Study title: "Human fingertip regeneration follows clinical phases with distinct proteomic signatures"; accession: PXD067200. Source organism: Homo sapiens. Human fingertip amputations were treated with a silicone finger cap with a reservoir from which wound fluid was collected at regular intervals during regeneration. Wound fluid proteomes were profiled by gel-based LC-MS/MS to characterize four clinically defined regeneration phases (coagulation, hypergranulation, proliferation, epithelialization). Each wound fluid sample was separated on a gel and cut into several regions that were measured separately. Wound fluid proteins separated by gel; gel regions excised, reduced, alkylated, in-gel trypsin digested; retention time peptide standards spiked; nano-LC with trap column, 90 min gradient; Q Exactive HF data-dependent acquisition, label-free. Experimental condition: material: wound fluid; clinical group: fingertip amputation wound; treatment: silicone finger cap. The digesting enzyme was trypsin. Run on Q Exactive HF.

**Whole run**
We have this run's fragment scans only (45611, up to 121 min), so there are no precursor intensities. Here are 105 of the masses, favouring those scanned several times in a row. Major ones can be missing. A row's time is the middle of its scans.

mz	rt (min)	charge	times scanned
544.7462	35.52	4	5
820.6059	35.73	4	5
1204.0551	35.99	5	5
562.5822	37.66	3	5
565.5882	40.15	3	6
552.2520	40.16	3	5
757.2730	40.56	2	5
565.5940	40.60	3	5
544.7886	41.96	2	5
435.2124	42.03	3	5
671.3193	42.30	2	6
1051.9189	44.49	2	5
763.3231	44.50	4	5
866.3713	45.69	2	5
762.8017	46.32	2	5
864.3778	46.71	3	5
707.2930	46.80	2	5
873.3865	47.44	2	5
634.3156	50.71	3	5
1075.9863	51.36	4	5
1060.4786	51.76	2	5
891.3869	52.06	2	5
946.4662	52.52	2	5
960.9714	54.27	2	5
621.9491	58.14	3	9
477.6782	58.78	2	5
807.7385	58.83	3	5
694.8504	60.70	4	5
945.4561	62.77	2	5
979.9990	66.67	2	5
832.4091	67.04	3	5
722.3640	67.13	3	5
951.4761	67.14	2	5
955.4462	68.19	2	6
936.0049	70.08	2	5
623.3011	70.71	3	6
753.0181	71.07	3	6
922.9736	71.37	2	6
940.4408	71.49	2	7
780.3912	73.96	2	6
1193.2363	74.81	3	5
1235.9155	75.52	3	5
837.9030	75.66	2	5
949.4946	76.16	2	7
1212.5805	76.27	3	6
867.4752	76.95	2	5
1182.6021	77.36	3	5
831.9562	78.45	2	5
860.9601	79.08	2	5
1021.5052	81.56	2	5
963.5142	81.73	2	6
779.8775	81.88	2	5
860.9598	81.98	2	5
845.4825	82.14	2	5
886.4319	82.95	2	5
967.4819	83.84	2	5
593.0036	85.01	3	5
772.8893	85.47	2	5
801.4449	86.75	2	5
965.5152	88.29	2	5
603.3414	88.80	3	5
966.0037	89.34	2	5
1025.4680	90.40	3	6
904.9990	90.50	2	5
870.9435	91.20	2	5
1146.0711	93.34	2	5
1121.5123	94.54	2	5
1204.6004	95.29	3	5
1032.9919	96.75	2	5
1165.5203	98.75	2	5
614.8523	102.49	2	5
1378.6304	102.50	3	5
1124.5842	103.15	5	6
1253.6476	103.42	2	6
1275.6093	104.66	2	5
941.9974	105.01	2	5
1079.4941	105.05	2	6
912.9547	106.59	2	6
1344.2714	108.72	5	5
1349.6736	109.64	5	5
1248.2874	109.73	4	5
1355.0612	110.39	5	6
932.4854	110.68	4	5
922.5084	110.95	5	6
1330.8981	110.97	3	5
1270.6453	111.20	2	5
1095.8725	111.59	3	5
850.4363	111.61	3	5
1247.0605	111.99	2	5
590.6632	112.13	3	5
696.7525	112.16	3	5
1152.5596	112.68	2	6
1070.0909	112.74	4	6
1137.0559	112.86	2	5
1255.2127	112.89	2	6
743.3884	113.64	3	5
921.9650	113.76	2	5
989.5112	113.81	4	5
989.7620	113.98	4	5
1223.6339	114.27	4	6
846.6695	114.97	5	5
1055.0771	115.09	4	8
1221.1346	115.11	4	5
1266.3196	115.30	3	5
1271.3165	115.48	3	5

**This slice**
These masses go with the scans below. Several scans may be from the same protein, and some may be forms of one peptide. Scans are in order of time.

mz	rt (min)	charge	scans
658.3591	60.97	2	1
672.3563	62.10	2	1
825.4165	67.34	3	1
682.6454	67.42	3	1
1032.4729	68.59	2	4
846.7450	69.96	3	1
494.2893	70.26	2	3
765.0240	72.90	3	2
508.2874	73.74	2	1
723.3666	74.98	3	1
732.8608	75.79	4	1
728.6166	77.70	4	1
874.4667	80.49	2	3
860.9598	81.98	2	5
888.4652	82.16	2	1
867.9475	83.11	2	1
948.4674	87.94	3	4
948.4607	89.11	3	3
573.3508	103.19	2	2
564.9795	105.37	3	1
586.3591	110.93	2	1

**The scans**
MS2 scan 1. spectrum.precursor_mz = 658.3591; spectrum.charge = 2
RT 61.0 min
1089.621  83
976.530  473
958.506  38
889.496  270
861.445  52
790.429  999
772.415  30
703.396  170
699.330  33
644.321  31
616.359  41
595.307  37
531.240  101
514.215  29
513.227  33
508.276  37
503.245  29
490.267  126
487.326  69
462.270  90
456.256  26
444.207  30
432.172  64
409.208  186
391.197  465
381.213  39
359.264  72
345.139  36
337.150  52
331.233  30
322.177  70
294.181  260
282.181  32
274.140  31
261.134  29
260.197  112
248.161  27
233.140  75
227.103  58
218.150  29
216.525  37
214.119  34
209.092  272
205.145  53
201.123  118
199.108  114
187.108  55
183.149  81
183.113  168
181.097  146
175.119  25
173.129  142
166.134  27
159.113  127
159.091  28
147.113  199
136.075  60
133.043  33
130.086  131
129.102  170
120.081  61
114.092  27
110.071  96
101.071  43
Fragment ions: 147.113 [y1 +K]; 260.197 [y2 +L]; 359.264 [y3 +V]; 487.326 [y4 +Q]; 616.359 [y5 +E]; 703.396 [y6 +S]; 790.429 [y7 +S]; 889.496 [y8 +V]; 976.530 [y9 +S]; 1089.621 [y10 +I]; 227.103 [b2 +EP]; 129.102 [y1-H2O]; 130.086 [y1-NH3]; 772.415 [y7-H2O]; 958.506 [y9-H2O]; 209.092 [b2-H2O]; 322.177 [b3-H2O]; 409.208 [b4-H2O]; 508.276 [b5-H2O]; 595.307 [b6-H2O]; 199.108 [a2]; 159.113 [internal-SV-CO]; 173.129 [internal-IS-CO]; 183.113 [internal-IS-H2O]; 187.108 [internal-SV]; 201.123 [internal-IS]; 274.140 [internal-SVS]; 345.139 [internal-SEQ]; 432.172 [internal-SSEQ]; 444.207 [internal-SEQV]; 101.071 [immonium Q]
Likeliest peptide: EPISVSSEQVLK, 99%
From: Carbonic anhydrase 2 (CA2, P00918)

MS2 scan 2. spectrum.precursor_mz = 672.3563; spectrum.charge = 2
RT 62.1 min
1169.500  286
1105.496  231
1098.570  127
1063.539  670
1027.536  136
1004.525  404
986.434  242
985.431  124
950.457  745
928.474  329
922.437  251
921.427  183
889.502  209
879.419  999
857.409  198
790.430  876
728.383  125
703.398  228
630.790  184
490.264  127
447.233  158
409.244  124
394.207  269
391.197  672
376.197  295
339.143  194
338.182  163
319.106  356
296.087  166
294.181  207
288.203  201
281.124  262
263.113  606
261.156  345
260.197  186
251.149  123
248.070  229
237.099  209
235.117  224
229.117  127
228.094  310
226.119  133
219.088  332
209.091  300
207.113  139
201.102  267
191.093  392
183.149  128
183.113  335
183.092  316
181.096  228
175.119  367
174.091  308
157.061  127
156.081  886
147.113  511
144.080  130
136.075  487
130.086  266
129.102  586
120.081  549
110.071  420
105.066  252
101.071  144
Compared with scan 1, this peptide measures about 27.99 Da heavier. The peaks in common include that scan's y1, y2, y6, y7 and y8. Shifted by that mass: that scan's y9 to 1004.525.
Fragment ions: 147.113 [y1 +K]; 260.197 [y2 +L]; 703.398 [y6]; 790.430 [y7 +S]; 889.502 [y8 +V]; 1004.525 [y9 +S(+27.99)]; 129.102 [y1-H2O]; 130.086 [y1-NH3]; 209.091 [b2-H2O]; 101.071 [immonium Q]
Likeliest peptide: EPIS(+27.99)VSSEQVLK, 90%
From: Carbonic anhydrase 2 (CA2, P00918)

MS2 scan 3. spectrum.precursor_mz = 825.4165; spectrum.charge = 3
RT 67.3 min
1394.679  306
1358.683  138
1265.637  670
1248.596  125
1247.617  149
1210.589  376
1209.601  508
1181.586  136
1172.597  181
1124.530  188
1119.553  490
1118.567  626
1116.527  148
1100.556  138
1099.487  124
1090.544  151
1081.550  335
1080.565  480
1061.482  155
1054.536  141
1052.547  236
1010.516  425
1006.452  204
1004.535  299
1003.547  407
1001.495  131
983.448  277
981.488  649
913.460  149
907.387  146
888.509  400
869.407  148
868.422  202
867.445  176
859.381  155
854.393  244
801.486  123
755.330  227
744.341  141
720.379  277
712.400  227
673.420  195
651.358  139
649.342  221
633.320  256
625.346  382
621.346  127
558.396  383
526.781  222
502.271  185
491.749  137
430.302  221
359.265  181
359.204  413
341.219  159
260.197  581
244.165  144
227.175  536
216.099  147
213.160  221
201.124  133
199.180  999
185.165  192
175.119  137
Fragment ions: 260.197 [y2 +LK]; 359.265 [y3 +V]; 430.302 [y4 +A]; 558.396 [y5 +K]; 673.420 [y6 +D]; 801.486 [y7 +Q]; 888.509 [y8 +S]; 1003.547 [y9 +D]; 502.271 [y9++]; 1118.567 [y10 +D]; 1265.637 [y11 +F]; 633.320 [y11++]; 1394.679 [y12 +E]; 913.460 [y16++]; 1124.530 [y20++]; 227.175 [b2 +IL]; 341.219 [b3 +N]; 649.342 [b6 +NGH]; 720.379 [b7 +A]; 867.445 [b8 +F]; 981.488 [b9 +N]; 1080.565 [b10 +V]; 1209.601 [b11 +E]; 1100.556 [y10-H2O]; 1247.617 [y11-H2O]; 1001.495 [y18-H2O++]; 199.180 [a2]; 621.346 [a6]; 185.165 [internal-VL-CO]; 213.160 [internal-VL]; 216.099 [internal-SQ]
Likeliest peptide: ILNNGHAFNVEFDDSQDKAVLK, 99%
From: Carbonic anhydrase 2 (CA2, P00918)

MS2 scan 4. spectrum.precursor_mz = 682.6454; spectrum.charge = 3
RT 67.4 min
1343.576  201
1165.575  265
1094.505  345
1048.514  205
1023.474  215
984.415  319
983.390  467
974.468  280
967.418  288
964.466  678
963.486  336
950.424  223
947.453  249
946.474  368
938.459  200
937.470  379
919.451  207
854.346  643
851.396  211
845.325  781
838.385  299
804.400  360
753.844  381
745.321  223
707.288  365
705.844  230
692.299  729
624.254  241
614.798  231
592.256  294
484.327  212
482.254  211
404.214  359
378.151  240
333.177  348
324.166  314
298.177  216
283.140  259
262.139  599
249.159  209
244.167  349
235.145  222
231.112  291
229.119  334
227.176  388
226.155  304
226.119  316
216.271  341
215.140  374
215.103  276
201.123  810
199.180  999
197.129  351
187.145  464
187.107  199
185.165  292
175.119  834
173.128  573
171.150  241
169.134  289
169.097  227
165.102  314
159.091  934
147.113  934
Fragment ions: 147.113 [y1 +K]; 262.139 [y2 +D]; 592.256 [y5 +DSQ]; 707.288 [y6 +D]; 854.346 [y7 +F]; 983.390 [y8 +E]; 1343.576 [y11 +FNV]; 227.176 [b2 +IL]; 964.466 [b9]; 950.424 [b17++]; 947.453 [b9-NH3]; 199.180 [a2]
Likeliest peptide: ILNN(-17.03)GHAFNVEFDDSQDK, 35%; ILN(-17.03)NGHAFNVEFDDSQDK, 35%; ILNNGHAFN(-17.03)VEFDDSQDK, 5%
The peaks do not settle the modification site.
From: Carbonic anhydrase 2 (CA2, P00918), if the peptide is right

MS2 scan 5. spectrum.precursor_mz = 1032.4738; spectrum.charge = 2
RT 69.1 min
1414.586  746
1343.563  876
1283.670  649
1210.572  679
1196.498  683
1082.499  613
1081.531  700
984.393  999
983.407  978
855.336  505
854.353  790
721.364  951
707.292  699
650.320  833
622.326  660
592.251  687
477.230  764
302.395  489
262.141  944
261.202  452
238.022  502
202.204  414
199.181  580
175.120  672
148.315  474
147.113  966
Fragment ions: 147.113 [y1 +K]; 262.141 [y2 +D]; 477.230 [y4 +SQ]; 592.251 [y5 +D]; 707.292 [y6 +D]; 854.353 [y7 +F]; 983.407 [y8 +E]; 1196.498 [y10 +NV]; 1343.563 [y11 +F]; 1414.586 [y12 +A]; 650.320 [b6]; 721.364 [b7 +A]; 1081.531 [b10 +FNV]; 1210.572 [b11 +E]; 199.181 [a2]; 622.326 [a6]
Likeliest peptide: ILNN(+0.98)GHAFNVEFDDSQDK, 90%; ILN(+0.98)NGHAFNVEFDDSQDK, 10%
The peaks do not settle the modification site.
From: Carbonic anhydrase 2 (CA2, P00918)

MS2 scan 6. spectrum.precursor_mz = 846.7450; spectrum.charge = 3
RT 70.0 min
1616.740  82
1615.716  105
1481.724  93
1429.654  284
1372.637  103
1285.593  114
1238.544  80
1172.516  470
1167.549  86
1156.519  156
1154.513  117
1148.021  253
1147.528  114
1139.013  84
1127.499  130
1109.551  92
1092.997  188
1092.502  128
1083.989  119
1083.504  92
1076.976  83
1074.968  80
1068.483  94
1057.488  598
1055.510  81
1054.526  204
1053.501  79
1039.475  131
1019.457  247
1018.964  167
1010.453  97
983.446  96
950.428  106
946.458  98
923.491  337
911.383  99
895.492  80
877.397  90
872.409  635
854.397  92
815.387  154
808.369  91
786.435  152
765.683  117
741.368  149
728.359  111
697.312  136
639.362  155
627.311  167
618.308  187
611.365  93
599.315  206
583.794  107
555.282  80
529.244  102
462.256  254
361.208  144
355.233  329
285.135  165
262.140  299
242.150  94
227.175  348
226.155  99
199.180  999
Fragment ions: 262.140 [y2 +DK]; 361.208 [y3 +V]; 462.256 [y4 +T]; 599.315 [y5 +H]; 728.359 [y6 +E]; 815.387 [y7 +S]; 872.409 [y8 +G]; 1057.488 [y10 +GQ]; 529.244 [y10++]; 1172.516 [y11 +D]; 1285.593 [y12 +L]; 1372.637 [y13 +S]; 1429.654 [y14 +G]; 1615.716 [y15 +W]; 808.369 [y15++]; 950.428 [y17++ +FH]; 1018.964 [y18++ +H]; 1092.502 [y19++ +F]; 1156.519 [y20++ +Q]; 227.175 [b2 +LI]; 355.233 [b3 +Q]; 639.362 [b5 +FH]; 786.435 [b6 +F]; 923.491 [b7 +H]; 1109.551 [b8 +W]; 555.282 [b8++]; 583.794 [b9++ +G]; 627.311 [b10++ +S]; 1481.724 [b12 +LD]; 741.368 [b12++]; 854.397 [y8-H2O]; 983.446 [y9-NH3]; 1039.475 [y10-H2O]; 1154.513 [y11-H2O]; 1010.453 [y18-NH3++]; 1083.504 [y19-H2O++]; 1083.989 [y19-NH3++]; 1147.528 [y20-H2O++]; 1148.021 [y20-NH3++]; 618.308 [b10-H2O++]; 199.180 [a2]; 611.365 [a5]; 895.492 [a7]; 242.150 [internal-IQ]; 285.135 [internal-FH]; 1019.457 [y18++ iso1]; 1092.997 [y19++ iso1]
Likeliest peptide: LIQFHFHWGSLDGQGSEHTVDK, 99%
From: Carbonic anhydrase 2 (CA2, P00918)

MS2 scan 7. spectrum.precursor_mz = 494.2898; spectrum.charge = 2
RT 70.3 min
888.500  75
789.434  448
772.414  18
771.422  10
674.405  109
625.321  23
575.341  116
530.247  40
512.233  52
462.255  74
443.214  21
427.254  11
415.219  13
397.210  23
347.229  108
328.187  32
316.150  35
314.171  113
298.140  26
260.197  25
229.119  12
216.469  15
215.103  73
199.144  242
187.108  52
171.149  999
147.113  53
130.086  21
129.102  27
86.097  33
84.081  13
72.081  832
Fragment ions: 147.113 [y1 +K]; 260.197 [y2 +I]; 347.229 [y3 +S]; 462.255 [y4 +D]; 575.341 [y5 +L]; 674.405 [y6 +V]; 789.434 [y7 +D]; 888.500 [y8 +V]; 199.144 [b2 +VV]; 314.171 [b3 +D]; 129.102 [y1-H2O]; 130.086 [y1-NH3]; 771.422 [y7-H2O]; 772.414 [y7-NH3]; 171.149 [a2]; 187.108 [internal-VD-CO]; 215.103 [internal-VD]; 229.119 [internal-LD]; 298.140 [internal-LDS-H2O]; 316.150 [internal-LDS]; 328.187 [internal-DVL]; 415.219 [internal-VLDS]; 427.254 [internal-VDVL]; 443.214 [internal-DVLD]; 72.081 [immonium V]; 84.081 [immonium K-NH3]; 86.097 [immonium L/I]
Likeliest peptide: VVDVLDSIK, 99%
From: Carbonic anhydrase 2 (CA2, P00918)

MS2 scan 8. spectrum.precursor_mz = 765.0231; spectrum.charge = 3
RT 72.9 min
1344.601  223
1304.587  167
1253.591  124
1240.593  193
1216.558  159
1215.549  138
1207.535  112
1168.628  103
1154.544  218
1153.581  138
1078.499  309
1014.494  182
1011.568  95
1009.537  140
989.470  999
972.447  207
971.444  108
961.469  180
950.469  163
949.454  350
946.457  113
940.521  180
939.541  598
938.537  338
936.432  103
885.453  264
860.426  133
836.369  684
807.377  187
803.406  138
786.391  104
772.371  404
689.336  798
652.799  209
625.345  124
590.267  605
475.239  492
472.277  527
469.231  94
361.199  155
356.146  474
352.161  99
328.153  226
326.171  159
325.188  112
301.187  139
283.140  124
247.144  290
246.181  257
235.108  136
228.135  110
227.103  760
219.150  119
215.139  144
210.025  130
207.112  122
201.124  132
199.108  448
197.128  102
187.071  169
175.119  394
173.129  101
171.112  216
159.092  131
Fragment ions: 175.119 [y1 +R]; 361.199 [y2 +W]; 475.239 [y3 +N]; 590.267 [y4 +D]; 689.336 [y5 +V]; 836.369 [y6 +M(+15.99)]; 949.454 [y7 +L]; 1078.499 [y8 +E]; 1207.535 [y9 +E]; 1304.587 [y10 +P]; 652.799 [y10++]; 803.406 [b7]; 860.426 [b8 +G]; 989.470 [b9 +E]; 1215.549 [b11 +PE]; 1344.601 [b12 +E]; 772.371 [y6-CH4SO]; 885.453 [y7-CH4SO]; 1014.494 [y8-CH4SO]; 1240.593 [y10-CH4SO]; 786.391 [b7-NH3]; 971.444 [b9-H2O]; 972.447 [b9-NH3]; 961.469 [a9]; 187.071 [internal-GE]; 199.108 [internal-EP-CO]; 227.103 [internal-EP]; 228.135 [internal-LN]; 356.146 [internal-EPE]; 469.231 [internal-PEEL]; 159.092 [immonium W]; 1216.558 [b11 iso1]
Likeliest peptide: KLNFNGEGEPEELM(+15.99)VDNWR, 99%
From: Carbonic anhydrase 2 (CA2, P00918)

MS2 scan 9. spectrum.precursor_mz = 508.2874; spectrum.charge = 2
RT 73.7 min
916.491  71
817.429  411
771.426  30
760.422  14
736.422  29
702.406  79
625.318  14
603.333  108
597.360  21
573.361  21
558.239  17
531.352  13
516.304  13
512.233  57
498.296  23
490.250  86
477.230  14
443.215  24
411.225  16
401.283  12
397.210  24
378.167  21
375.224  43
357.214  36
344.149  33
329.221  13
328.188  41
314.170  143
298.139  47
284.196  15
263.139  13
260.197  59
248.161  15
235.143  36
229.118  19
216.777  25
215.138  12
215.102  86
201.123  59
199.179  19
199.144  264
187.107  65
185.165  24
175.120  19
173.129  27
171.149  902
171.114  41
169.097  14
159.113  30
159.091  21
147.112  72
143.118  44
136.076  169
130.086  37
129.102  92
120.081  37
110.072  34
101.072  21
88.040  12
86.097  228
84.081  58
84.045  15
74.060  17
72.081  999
Against scan 7, the neutral mass is about 28.00 Da heavier. Shared peaks include scan 7's b2, b3, y1 and y2. Moved by the same mass: scan 7's y3 to 375.224, y4 to 490.250, y5 to 603.333, y6 to 702.406, y7 to 817.429.
Fragment ions: 147.112 [y1 +K]; 260.197 [y2 +I]; 375.224 [y3 +S(+27.99)]; 490.250 [y4 +D]; 603.333 [y5 +L]; 702.406 [y6 +V]; 817.429 [y7 +D]; 916.491 [y8 +V]; 199.144 [b2 +VV]; 314.170 [b3 +D]; 129.102 [y1-H2O]; 130.086 [y1-NH3]; 357.214 [y3-H2O]; 171.149 [a2]; 187.107 [internal-VD-CO]; 201.123 [internal-LD-CO]; 215.102 [internal-VD]; 229.118 [internal-LD]; 328.188 [internal-DVL]; 443.215 [internal-DVLD]; 72.081 [immonium V]; 84.081 [immonium K-NH3]; 86.097 [immonium L/I]; 88.040 [immonium D]
Likeliest peptide: VVDVLDS(+27.99)IK, 90%
From: Carbonic anhydrase 2 (CA2, P00918)

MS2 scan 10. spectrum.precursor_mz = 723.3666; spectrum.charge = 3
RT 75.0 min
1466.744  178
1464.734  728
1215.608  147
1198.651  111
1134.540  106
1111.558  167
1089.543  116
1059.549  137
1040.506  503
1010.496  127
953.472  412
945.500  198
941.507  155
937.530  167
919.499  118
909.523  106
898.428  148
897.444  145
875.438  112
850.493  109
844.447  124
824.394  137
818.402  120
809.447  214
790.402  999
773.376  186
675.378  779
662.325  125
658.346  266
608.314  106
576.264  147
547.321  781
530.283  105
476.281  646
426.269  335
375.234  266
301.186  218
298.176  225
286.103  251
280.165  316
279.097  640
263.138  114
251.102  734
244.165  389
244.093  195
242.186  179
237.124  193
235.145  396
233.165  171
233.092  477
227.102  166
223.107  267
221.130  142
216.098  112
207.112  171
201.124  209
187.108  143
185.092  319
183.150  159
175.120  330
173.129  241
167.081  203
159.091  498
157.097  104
Fragment ions: 175.120 [y1 +R]; 375.234 [y3 +SL]; 476.281 [y4 +T]; 547.321 [y5 +A]; 675.378 [y6 +Q]; 790.402 [y7 +D]; 953.472 [y8 +Y]; 1040.506 [y9 +S]; 1464.734 [y13]; 945.500 [y17++]; 279.097 [b2 +YD]; 576.264 [b5 +PSL]; 1215.608 [b11]; 608.314 [b11++]; 897.444 [b16++]; 658.346 [y6-NH3]; 773.376 [y7-NH3]; 844.447 [y15-H2O++]; 1111.558 [b10-NH3]; 251.102 [a2]; 157.097 [internal-PS-CO]; 167.081 [internal-PS-H2O]; 173.129 [internal-SL-CO]; 185.092 [internal-PS]; 187.108 [internal-VS]; 201.124 [internal-SL]; 216.098 [internal-DQ-CO]; 242.186 [internal-LK]; 244.093 [internal-DQ]; 280.165 [internal-PSL-H2O]; 298.176 [internal-PSL]; 426.269 [internal-PSLK]
Likeliest peptide: YDPSLKPLS(+27.99)VSYDQATSLR, 75%
From: Carbonic anhydrase 2 (CA2, P00918), if the peptide is right

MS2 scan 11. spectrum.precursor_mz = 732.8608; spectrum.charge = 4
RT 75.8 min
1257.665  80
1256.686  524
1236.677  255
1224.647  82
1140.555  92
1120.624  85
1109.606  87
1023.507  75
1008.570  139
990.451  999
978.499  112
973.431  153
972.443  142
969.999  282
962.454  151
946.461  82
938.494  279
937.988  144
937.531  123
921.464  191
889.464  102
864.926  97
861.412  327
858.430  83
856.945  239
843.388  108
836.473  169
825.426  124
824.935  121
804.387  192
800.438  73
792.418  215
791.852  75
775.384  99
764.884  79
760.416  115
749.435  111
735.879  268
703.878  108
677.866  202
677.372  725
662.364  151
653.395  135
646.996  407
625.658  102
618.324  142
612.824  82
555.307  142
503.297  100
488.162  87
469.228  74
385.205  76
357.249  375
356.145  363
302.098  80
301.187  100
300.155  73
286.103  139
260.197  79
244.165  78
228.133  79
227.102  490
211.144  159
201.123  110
Fragment ions: 260.197 [y2 +LK]; 357.249 [y3 +P]; 653.395 [y6 +PAQ]; 1224.647 [y10]; 612.824 [y10++]; 662.364 [y11++ +V]; 735.879 [y12++ +M(+15.99)]; 792.418 [y13++ +L]; 856.945 [y14++ +E]; 921.464 [y15++ +E]; 646.996 [y16+++ +P]; 503.297 [b4]; 618.324 [b5 +N(+0.98)]; 804.387 [b7 +GE]; 861.412 [b8 +G]; 990.451 [b9 +E]; 703.878 [y12-CH4SO++]; 760.416 [y13-CH4SO++]; 889.464 [y15-CH4SO++]; 972.443 [b9-H2O]; 973.431 [b9-NH3]; 962.454 [a9]; 211.144 [internal-PL]; 227.102 [internal-EP]; 228.133 [internal-LN]; 302.098 [internal-N(+0.98)GE]; 356.145 [internal-EPE]; 469.228 [internal-PEEL]
Likeliest peptide: KLNFN(+0.98)GEGEPEELM(+15.99)VDNWRPAQPLK, 95%
From: Carbonic anhydrase 2 (CA2, P00918)

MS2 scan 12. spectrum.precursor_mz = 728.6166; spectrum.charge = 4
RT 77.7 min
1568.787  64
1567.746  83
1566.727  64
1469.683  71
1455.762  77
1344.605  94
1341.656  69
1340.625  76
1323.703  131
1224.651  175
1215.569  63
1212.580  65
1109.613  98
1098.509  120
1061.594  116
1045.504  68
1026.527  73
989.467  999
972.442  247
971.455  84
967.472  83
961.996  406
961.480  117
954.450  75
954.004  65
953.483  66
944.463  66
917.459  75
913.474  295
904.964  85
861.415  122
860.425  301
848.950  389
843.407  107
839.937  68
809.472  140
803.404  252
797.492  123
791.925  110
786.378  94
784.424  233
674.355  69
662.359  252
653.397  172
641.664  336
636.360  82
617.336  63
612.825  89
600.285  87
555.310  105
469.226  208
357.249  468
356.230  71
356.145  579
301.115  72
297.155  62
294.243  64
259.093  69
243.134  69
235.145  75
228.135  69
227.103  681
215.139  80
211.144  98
Relative to scan 11, the neutral mass is about 16.98 Da lighter. Shared peaks include that scan's y3, y6, y10, y10++ and y11++.
Fragment ions: 357.249 [y3 +PLK]; 653.397 [y6 +PAQ]; 1109.613 [y9 +NWR]; 555.310 [y9++]; 1224.651 [y10 +D]; 612.825 [y10++]; 1323.703 [y11 +V]; 662.359 [y11++]; 784.424 [y13++ +LM]; 848.950 [y14++ +E]; 913.474 [y15++ +E]; 961.996 [y16++ +P]; 641.664 [y16+++]; 1026.527 [y17++ +E]; 356.230 [b3 +KLN]; 617.336 [b5 +FN]; 674.355 [b6 +G]; 803.404 [b7 +E]; 860.425 [b8 +G]; 989.467 [b9 +E]; 1215.569 [b11 +PE]; 1344.605 [b12 +E]; 636.360 [y6-NH3]; 839.937 [y14-H2O++]; 904.964 [y15-NH3++]; 953.483 [y16-NH3++]; 786.378 [b7-NH3]; 843.407 [b8-NH3]; 971.455 [b9-H2O]; 972.442 [b9-NH3]; 211.144 [internal-PL]; 215.139 [internal-EL-CO]; 227.103 [internal-EP]; 228.135 [internal-LN]; 243.134 [internal-EL]; 259.093 [internal-EE]; 297.155 [internal-PAQ]; 301.115 [internal-NGE]; 356.145 [internal-EPE]; 469.226 [internal-PEEL]
Likeliest peptide: KLNFNGEGEPEELMVDNWRPAQPLK, 99%
From: Carbonic anhydrase 2 (CA2, P00918)

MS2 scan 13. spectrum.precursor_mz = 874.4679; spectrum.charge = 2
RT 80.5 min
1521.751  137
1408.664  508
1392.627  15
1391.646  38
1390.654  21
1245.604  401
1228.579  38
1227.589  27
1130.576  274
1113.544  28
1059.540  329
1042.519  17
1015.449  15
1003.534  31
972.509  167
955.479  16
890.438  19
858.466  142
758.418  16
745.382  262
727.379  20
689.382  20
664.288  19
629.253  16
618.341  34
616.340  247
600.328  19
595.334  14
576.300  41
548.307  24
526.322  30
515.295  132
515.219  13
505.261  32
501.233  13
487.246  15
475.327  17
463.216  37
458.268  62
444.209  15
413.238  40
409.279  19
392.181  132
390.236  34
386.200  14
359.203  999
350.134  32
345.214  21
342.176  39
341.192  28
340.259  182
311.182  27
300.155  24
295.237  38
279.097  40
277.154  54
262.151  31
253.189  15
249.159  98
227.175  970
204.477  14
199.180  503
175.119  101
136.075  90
Fragment ions: 175.119 [y1 +R]; 262.151 [y2 +S]; 359.203 [y3 +P]; 458.268 [y4 +V]; 515.295 [y5 +G]; 616.340 [y6 +T]; 745.382 [y7 +E]; 858.466 [y8 +L]; 972.509 [y9 +N]; 1059.540 [y10 +S]; 1130.576 [y11 +A]; 1245.604 [y12 +D]; 1408.664 [y13 +Y]; 1521.751 [y14 +I]; 227.175 [b2 +LL]; 340.259 [b3 +I]; 689.382 [b6 +YDA]; 1003.534 [b9 +SNL]; 341.192 [y3-H2O]; 342.176 [y3-NH3]; 955.479 [y9-NH3]; 1042.519 [y10-NH3]; 1113.544 [y11-NH3]; 1227.589 [y12-H2O]; 1228.579 [y12-NH3]; 1390.654 [y13-H2O]; 1391.646 [y13-NH3]; 199.180 [a2]; 249.159 [internal-IY-CO]; 277.154 [internal-IY]; 279.097 [internal-YD]; 350.134 [internal-YDA]; 386.200 [internal-ASNL]; 390.236 [internal-LIY]; 392.181 [internal-IYD]; 444.209 [internal-SNLE]; 463.216 [internal-IYDA]; 505.261 [internal-LIYD]; 136.075 [immonium Y]
Likeliest peptide: LLIYDASNLETGVPSR, 99%
From: Immunoglobulin kappa variable 1-33 (IGKV1-33, P01594)

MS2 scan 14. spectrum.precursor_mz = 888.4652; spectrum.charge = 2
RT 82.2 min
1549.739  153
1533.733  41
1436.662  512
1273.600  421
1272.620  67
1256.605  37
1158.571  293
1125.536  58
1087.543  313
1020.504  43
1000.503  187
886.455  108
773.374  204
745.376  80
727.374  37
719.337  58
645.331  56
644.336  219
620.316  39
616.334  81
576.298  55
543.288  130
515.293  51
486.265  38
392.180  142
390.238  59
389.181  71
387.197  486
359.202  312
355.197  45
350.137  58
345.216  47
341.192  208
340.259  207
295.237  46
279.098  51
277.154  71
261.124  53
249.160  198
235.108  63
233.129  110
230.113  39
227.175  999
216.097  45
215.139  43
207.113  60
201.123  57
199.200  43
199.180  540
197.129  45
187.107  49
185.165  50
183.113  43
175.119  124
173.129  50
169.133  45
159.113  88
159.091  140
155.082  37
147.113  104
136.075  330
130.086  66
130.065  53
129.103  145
Against scan 13, this peptide measures about 27.99 Da heavier. Recurring here: that scan's b2, b3 and y1. Shifted by that mass: that scan's y3 to 387.197, y4 to 486.265, y5 to 543.288, y6 to 644.336, y7 to 773.374.
Fragment ions: 175.119 [y1 +R]; 387.197 [y3 +PS(+27.99)]; 486.265 [y4 +V]; 543.288 [y5 +G]; 644.336 [y6 +T]; 773.374 [y7 +E]; 886.455 [y8 +L]; 1000.503 [y9 +N]; 1087.543 [y10 +S]; 1158.571 [y11 +A]; 1273.600 [y12 +D]; 1436.662 [y13 +Y]; 1549.739 [y14 +I]; 227.175 [b2 +LL]; 340.259 [b3 +I]; 199.180 [a2]; 169.133 [internal-VP-CO]; 197.129 [internal-VP]; 249.160 [internal-IY-CO]; 277.154 [internal-IY]; 279.098 [internal-YD]; 350.137 [internal-YDA]; 355.197 [internal-TGVP]; 390.238 [internal-LIY]; 392.180 [internal-IYD]; 136.075 [immonium Y]
Likeliest peptide: LLIYDASNLETGVPS(+27.99)R, 85%
From: Immunoglobulin kappa variable 1-33 (IGKV1-33, P01594)

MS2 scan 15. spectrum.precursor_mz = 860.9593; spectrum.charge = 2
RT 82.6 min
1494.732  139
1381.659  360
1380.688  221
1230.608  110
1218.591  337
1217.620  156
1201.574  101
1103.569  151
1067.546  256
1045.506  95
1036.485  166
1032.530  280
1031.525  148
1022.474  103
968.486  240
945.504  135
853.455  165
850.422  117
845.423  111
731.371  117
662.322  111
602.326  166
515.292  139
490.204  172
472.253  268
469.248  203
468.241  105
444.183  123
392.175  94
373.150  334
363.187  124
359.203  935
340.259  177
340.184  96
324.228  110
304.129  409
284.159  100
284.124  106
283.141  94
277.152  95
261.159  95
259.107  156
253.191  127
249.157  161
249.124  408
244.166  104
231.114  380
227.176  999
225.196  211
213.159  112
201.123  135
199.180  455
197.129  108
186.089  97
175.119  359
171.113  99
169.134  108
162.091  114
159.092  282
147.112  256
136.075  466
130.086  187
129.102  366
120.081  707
Fragment ions: 175.119 [y1 +R]; 359.203 [y3 +PS]; 515.292 [y5 +GV]; 602.326 [y6 +S]; 945.504 [y9 +SLE(+14.02)]; 1032.530 [y10 +S]; 1103.569 [y11 +A]; 1218.591 [y12 +D]; 1381.659 [y13 +Y]; 1494.732 [y14 +I]; 227.176 [b2 +LL]; 340.259 [b3 +I]; 1201.574 [y12-NH3]; 199.180 [a2]; 284.159 [internal-VPS]; 136.075 [immonium Y]
Likeliest peptide: LLIYDASSLE(+14.02)SGVPSR, 55%
From: Immunoglobulin kappa variable 1D-13 (IGKV1D-13, A0A0B4J2D9), if the peptide is right

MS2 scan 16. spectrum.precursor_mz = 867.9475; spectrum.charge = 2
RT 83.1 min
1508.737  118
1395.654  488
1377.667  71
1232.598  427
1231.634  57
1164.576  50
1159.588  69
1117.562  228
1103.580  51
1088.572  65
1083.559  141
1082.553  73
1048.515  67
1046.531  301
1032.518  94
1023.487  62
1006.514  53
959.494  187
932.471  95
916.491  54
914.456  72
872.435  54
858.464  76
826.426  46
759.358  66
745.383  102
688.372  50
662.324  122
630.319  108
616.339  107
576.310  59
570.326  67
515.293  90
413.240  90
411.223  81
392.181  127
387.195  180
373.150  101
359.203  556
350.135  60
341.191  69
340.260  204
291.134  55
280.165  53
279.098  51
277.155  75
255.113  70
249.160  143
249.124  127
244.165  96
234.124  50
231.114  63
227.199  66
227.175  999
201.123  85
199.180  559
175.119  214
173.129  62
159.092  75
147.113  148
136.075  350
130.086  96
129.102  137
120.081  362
Fragment ions: 175.119 [y1 +R]; 359.203 [y3 +PS]; 515.293 [y5 +GV]; 630.319 [y6 +S(+27.99)]; 759.358 [y7 +E]; 872.435 [y8 +L]; 959.494 [y9 +S]; 1046.531 [y10 +S]; 1117.562 [y11 +A]; 1232.598 [y12 +D]; 1395.654 [y13 +Y]; 1508.737 [y14 +I]; 227.175 [b2 +LL]; 340.260 [b3 +I]; 341.191 [y3-H2O]; 199.180 [a2]; 173.129 [internal-SL-CO]; 201.123 [internal-SL]; 249.160 [internal-IY-CO]; 277.155 [internal-IY]; 279.098 [internal-YD]; 350.135 [internal-YDA]; 392.181 [internal-IYD]; 136.075 [immonium Y]
Likeliest peptide: LLIYDASSLES(+27.99)GVPSR, 90%
From: Immunoglobulin kappa variable 1D-13 (IGKV1D-13, A0A0B4J2D9)

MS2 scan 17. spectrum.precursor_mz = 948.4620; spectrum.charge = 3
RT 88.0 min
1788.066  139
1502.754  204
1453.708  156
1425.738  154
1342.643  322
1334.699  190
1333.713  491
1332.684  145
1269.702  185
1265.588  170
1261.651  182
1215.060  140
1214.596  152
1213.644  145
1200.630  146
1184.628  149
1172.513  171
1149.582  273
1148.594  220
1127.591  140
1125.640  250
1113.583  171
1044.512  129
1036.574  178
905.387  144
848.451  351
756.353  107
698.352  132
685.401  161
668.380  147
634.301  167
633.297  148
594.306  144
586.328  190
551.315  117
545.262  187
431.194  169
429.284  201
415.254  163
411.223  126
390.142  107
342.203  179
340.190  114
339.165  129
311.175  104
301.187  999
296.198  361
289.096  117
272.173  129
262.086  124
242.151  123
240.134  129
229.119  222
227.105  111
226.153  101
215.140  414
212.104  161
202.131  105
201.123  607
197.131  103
Fragment ions: 301.187 [y3 +PGK]; 429.284 [y4 +K]; 685.401 [y6 +QQ]; 848.451 [y7 +Y]; 1148.594 [y9 +NW]; 1261.651 [y10 +L]; 1215.060 [y20++]; 1265.588 [y21++ +T]; 201.123 [b2 +VT]; 415.254 [b4 +IT]; 668.380 [y6-NH3]; 296.198 [b3-H2O]; 390.142 [internal-TC(+57.02)Q]
Likeliest peptide: VTITC(+57.02)QASQDISN(+0.98)YLNWYQQKPGK, 30%; VTITC(+57.02)Q(+0.98)ASQDISNYLNWYQQKPGK, 20%; VTITC(+57.02)QASQ(+0.98)DISNYLNWYQQKPGK, 20%; VTITC(+57.02)QASQDISNYLN(+0.98)WYQQKPGK, 10%
The peaks do not settle the modification site.
From: Immunoglobulin kappa variable 1-33 (IGKV1-33, P01594)

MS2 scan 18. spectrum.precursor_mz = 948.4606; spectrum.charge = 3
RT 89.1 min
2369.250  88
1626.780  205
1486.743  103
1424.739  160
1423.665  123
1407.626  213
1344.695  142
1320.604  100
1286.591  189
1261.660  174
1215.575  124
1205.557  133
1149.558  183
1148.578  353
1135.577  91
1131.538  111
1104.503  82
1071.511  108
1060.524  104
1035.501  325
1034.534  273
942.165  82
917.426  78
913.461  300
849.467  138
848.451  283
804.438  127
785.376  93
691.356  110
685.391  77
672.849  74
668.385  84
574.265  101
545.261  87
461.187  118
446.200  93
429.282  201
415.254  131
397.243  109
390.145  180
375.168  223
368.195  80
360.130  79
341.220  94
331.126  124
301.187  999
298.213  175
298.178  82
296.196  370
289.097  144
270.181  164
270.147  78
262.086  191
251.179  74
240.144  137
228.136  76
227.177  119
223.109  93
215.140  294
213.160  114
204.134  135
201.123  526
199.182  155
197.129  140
Fragment ions: 204.134 [y2 +GK]; 301.187 [y3 +P]; 429.282 [y4 +K]; 685.391 [y6 +QQ]; 848.451 [y7 +Y]; 1034.534 [y8 +W]; 1148.578 [y9 +N]; 1261.660 [y10 +L]; 1424.739 [y11 +Y]; 1626.780 [y13 +SN(+0.98)]; 1035.501 [y17++]; 201.123 [b2 +VT]; 415.254 [b4 +IT]; 1104.503 [b10]; 1320.604 [b22++]; 668.385 [y6-NH3]; 1131.538 [y9-NH3]; 296.196 [b3-H2O]; 397.243 [b4-H2O]; 1286.591 [b12-H2O]; 197.129 [internal-TI-H2O]; 215.140 [internal-TI]; 228.136 [internal-LN]; 262.086 [internal-TC(+57.02)]; 289.097 [internal-C(+57.02)Q]; 331.126 [internal-SQD]; 375.168 [internal-ITC(+57.02)]; 390.145 [internal-TC(+57.02)Q]
Likeliest peptide: VTITC(+57.02)QASQDISN(+0.98)YLNWYQQKPGK, 95%
From: Immunoglobulin kappa variable 1-33 (IGKV1-33, P01594)

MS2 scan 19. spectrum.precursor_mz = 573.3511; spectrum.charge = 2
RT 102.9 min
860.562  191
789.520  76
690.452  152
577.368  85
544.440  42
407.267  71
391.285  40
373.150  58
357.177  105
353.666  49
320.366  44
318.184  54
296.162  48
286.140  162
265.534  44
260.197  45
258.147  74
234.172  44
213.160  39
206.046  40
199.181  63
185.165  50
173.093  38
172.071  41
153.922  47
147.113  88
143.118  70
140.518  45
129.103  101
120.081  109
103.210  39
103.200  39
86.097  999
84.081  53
Fragment ions: 147.113 [y1 +K]; 260.197 [y2 +L]; 407.267 [y3 +F]; 577.368 [y5 +GI]; 690.452 [y6 +L]; 789.520 [y7 +V]; 860.562 [y8 +A]; 286.140 [b3 +DGL]; 357.177 [b4 +A]; 129.103 [y1-H2O]; 258.147 [a3]; 185.165 [internal-VL-CO]; 213.160 [internal-VL]; 318.184 [internal-GIF]; 84.081 [immonium K-NH3]; 86.097 [immonium L/I]; 120.081 [immonium F]
Likeliest peptide: DGLAVLGIFLK, 65%; DGIAVIGIFLK, 30%
I/L variants: identical fragment masses.
From: Carbonic anhydrase 2 (CA2, P00918) (or a close relative)

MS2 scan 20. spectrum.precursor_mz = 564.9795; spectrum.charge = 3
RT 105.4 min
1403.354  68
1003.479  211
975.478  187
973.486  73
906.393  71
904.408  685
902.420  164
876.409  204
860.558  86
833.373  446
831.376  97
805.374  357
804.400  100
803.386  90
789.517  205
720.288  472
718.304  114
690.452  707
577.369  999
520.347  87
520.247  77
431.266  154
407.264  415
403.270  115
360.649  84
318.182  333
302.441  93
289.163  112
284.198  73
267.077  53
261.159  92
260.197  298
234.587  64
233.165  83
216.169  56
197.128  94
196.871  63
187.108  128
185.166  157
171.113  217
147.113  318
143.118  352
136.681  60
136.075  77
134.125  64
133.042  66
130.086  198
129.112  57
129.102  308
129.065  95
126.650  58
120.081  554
Fragment ions: 147.113 [y1 +K]; 260.197 [y2 +L]; 407.264 [y3 +F]; 520.347 [y4 +I]; 577.369 [y5 +G]; 690.452 [y6 +L]; 789.517 [y7 +V]; 860.558 [y8 +A]; 171.113 [b2 +AV]; 720.288 [b7]; 833.373 [b8 +L]; 904.408 [b9 +A]; 1003.479 [b10 +V]; 129.102 [y1-H2O]; 130.086 [y1-NH3]; 143.118 [a2]; 805.374 [a8]; 876.409 [a9]; 975.478 [a10]; 233.165 [internal-IF-CO]; 261.159 [internal-IF]; 284.198 [internal-LAV]; 318.182 [internal-GIF]; 431.266 [internal-LGIF]; 120.081 [immonium F]
Likeliest peptide: AVQQPDGLAVLGIFLK, carrying an aluminium ion in place of three protons (+23.958 Da) at an undetermined site, 90%
From: Carbonic anhydrase 2 (CA2, P00918)

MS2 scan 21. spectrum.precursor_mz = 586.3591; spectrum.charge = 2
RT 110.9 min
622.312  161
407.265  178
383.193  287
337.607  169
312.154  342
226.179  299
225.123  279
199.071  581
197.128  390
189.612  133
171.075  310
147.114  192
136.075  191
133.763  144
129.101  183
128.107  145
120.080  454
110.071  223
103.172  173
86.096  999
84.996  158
Compared with scan 20, this peptide measures about 521.21 Da lighter. Shared peaks include scan 20's y1 and y3. Shifted by that mass: scan 20's b7 to 199.071 (b2 here), b8 to 312.154 (b3 here), b9 to 383.193 (b4 here).
Fragment ions: 147.114 [y1 +K]; 407.265 [y3 +FL]; 199.071 [b2 +(+26.02)-DG]; 312.154 [b3 +L]; 383.193 [b4 +A]; 129.101 [y1-H2O]; 171.075 [a2]; 86.096 [immonium L/I]; 120.080 [immonium F]
Likeliest peptide: (+26.02)-DGLAVLGIFLK, 65%; (+26.02)-DGIAVIGIFLK, 20%
I/L variants: identical fragment masses.
From: Carbonic anhydrase 2 (CA2, P00918) (or a close relative)

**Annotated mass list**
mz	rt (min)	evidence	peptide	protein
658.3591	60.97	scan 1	EPISVSSEQVLK	CA2
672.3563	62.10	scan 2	EPIS(+27.99)VSSEQVLK	CA2
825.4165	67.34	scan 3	ILNNGHAFNVEFDDSQDKAVLK	CA2
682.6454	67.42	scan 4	ILNN(-17.03)GHAFNVEFDDSQDK (only a guess)	CA2, if the peptide is right
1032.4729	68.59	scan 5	ILNN(+0.98)GHAFNVEFDDSQDK (site uncertain)	CA2
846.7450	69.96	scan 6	LIQFHFHWGSLDGQGSEHTVDK	CA2
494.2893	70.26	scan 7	VVDVLDSIK	CA2
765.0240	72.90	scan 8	KLNFNGEGEPEELM(+15.99)VDNWR	CA2
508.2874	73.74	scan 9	VVDVLDS(+27.99)IK	CA2
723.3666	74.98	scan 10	YDPSLKPLS(+27.99)VSYDQATSLR (uncertain)	CA2, if the peptide is right
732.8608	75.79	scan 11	KLNFN(+0.98)GEGEPEELM(+15.99)VDNWRPAQPLK	CA2
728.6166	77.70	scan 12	KLNFNGEGEPEELMVDNWRPAQPLK	CA2
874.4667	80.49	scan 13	LLIYDASNLETGVPSR	IGKV1-33
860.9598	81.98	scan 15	LLIYDASSLE(+14.02)SGVPSR (uncertain)	IGKV1D-13, if the peptide is right
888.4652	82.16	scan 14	LLIYDASNLETGVPS(+27.99)R	IGKV1-33
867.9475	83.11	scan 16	LLIYDASSLES(+27.99)GVPSR	IGKV1D-13
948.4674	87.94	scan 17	VTITC(+57.02)QASQDISN(+0.98)YLNWYQQKPGK (site uncertain)	IGKV1-33
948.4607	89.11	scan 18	VTITC(+57.02)QASQDISN(+0.98)YLNWYQQKPGK	IGKV1-33
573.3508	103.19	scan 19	DGLAVLGIFLK (I or L uncertain)	CA2 (or a close relative)
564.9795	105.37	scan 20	AVQQPDGLAVLGIFLK + an aluminium ion in place of three protons (+23.958 Da) (site open)	CA2
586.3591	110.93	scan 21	(+26.02)-DGLAVLGIFLK (I or L uncertain)	CA2 (or a close relative)

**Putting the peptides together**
- Scans 1, 2, 3, 5, 6, 7, 8, 9, 11, 12, 19, 20 and 21: 9 peptides of Carbonic anhydrase 2 (CA2, P00918). These scans cover residues 59-80, 90-111, 133-148, 159-167, 213-224 and 227-251 of its 260 residues. 1 of the peptides could also come from a close relative. Scans 4 and 10 may belong here too.
- Scans 13, 14, 17 and 18: 2 peptides of Immunoglobulin kappa variable 1-33 (IGKV1-33, P01594). These scans cover residues 41-64 and 68-83 of its 117 residues.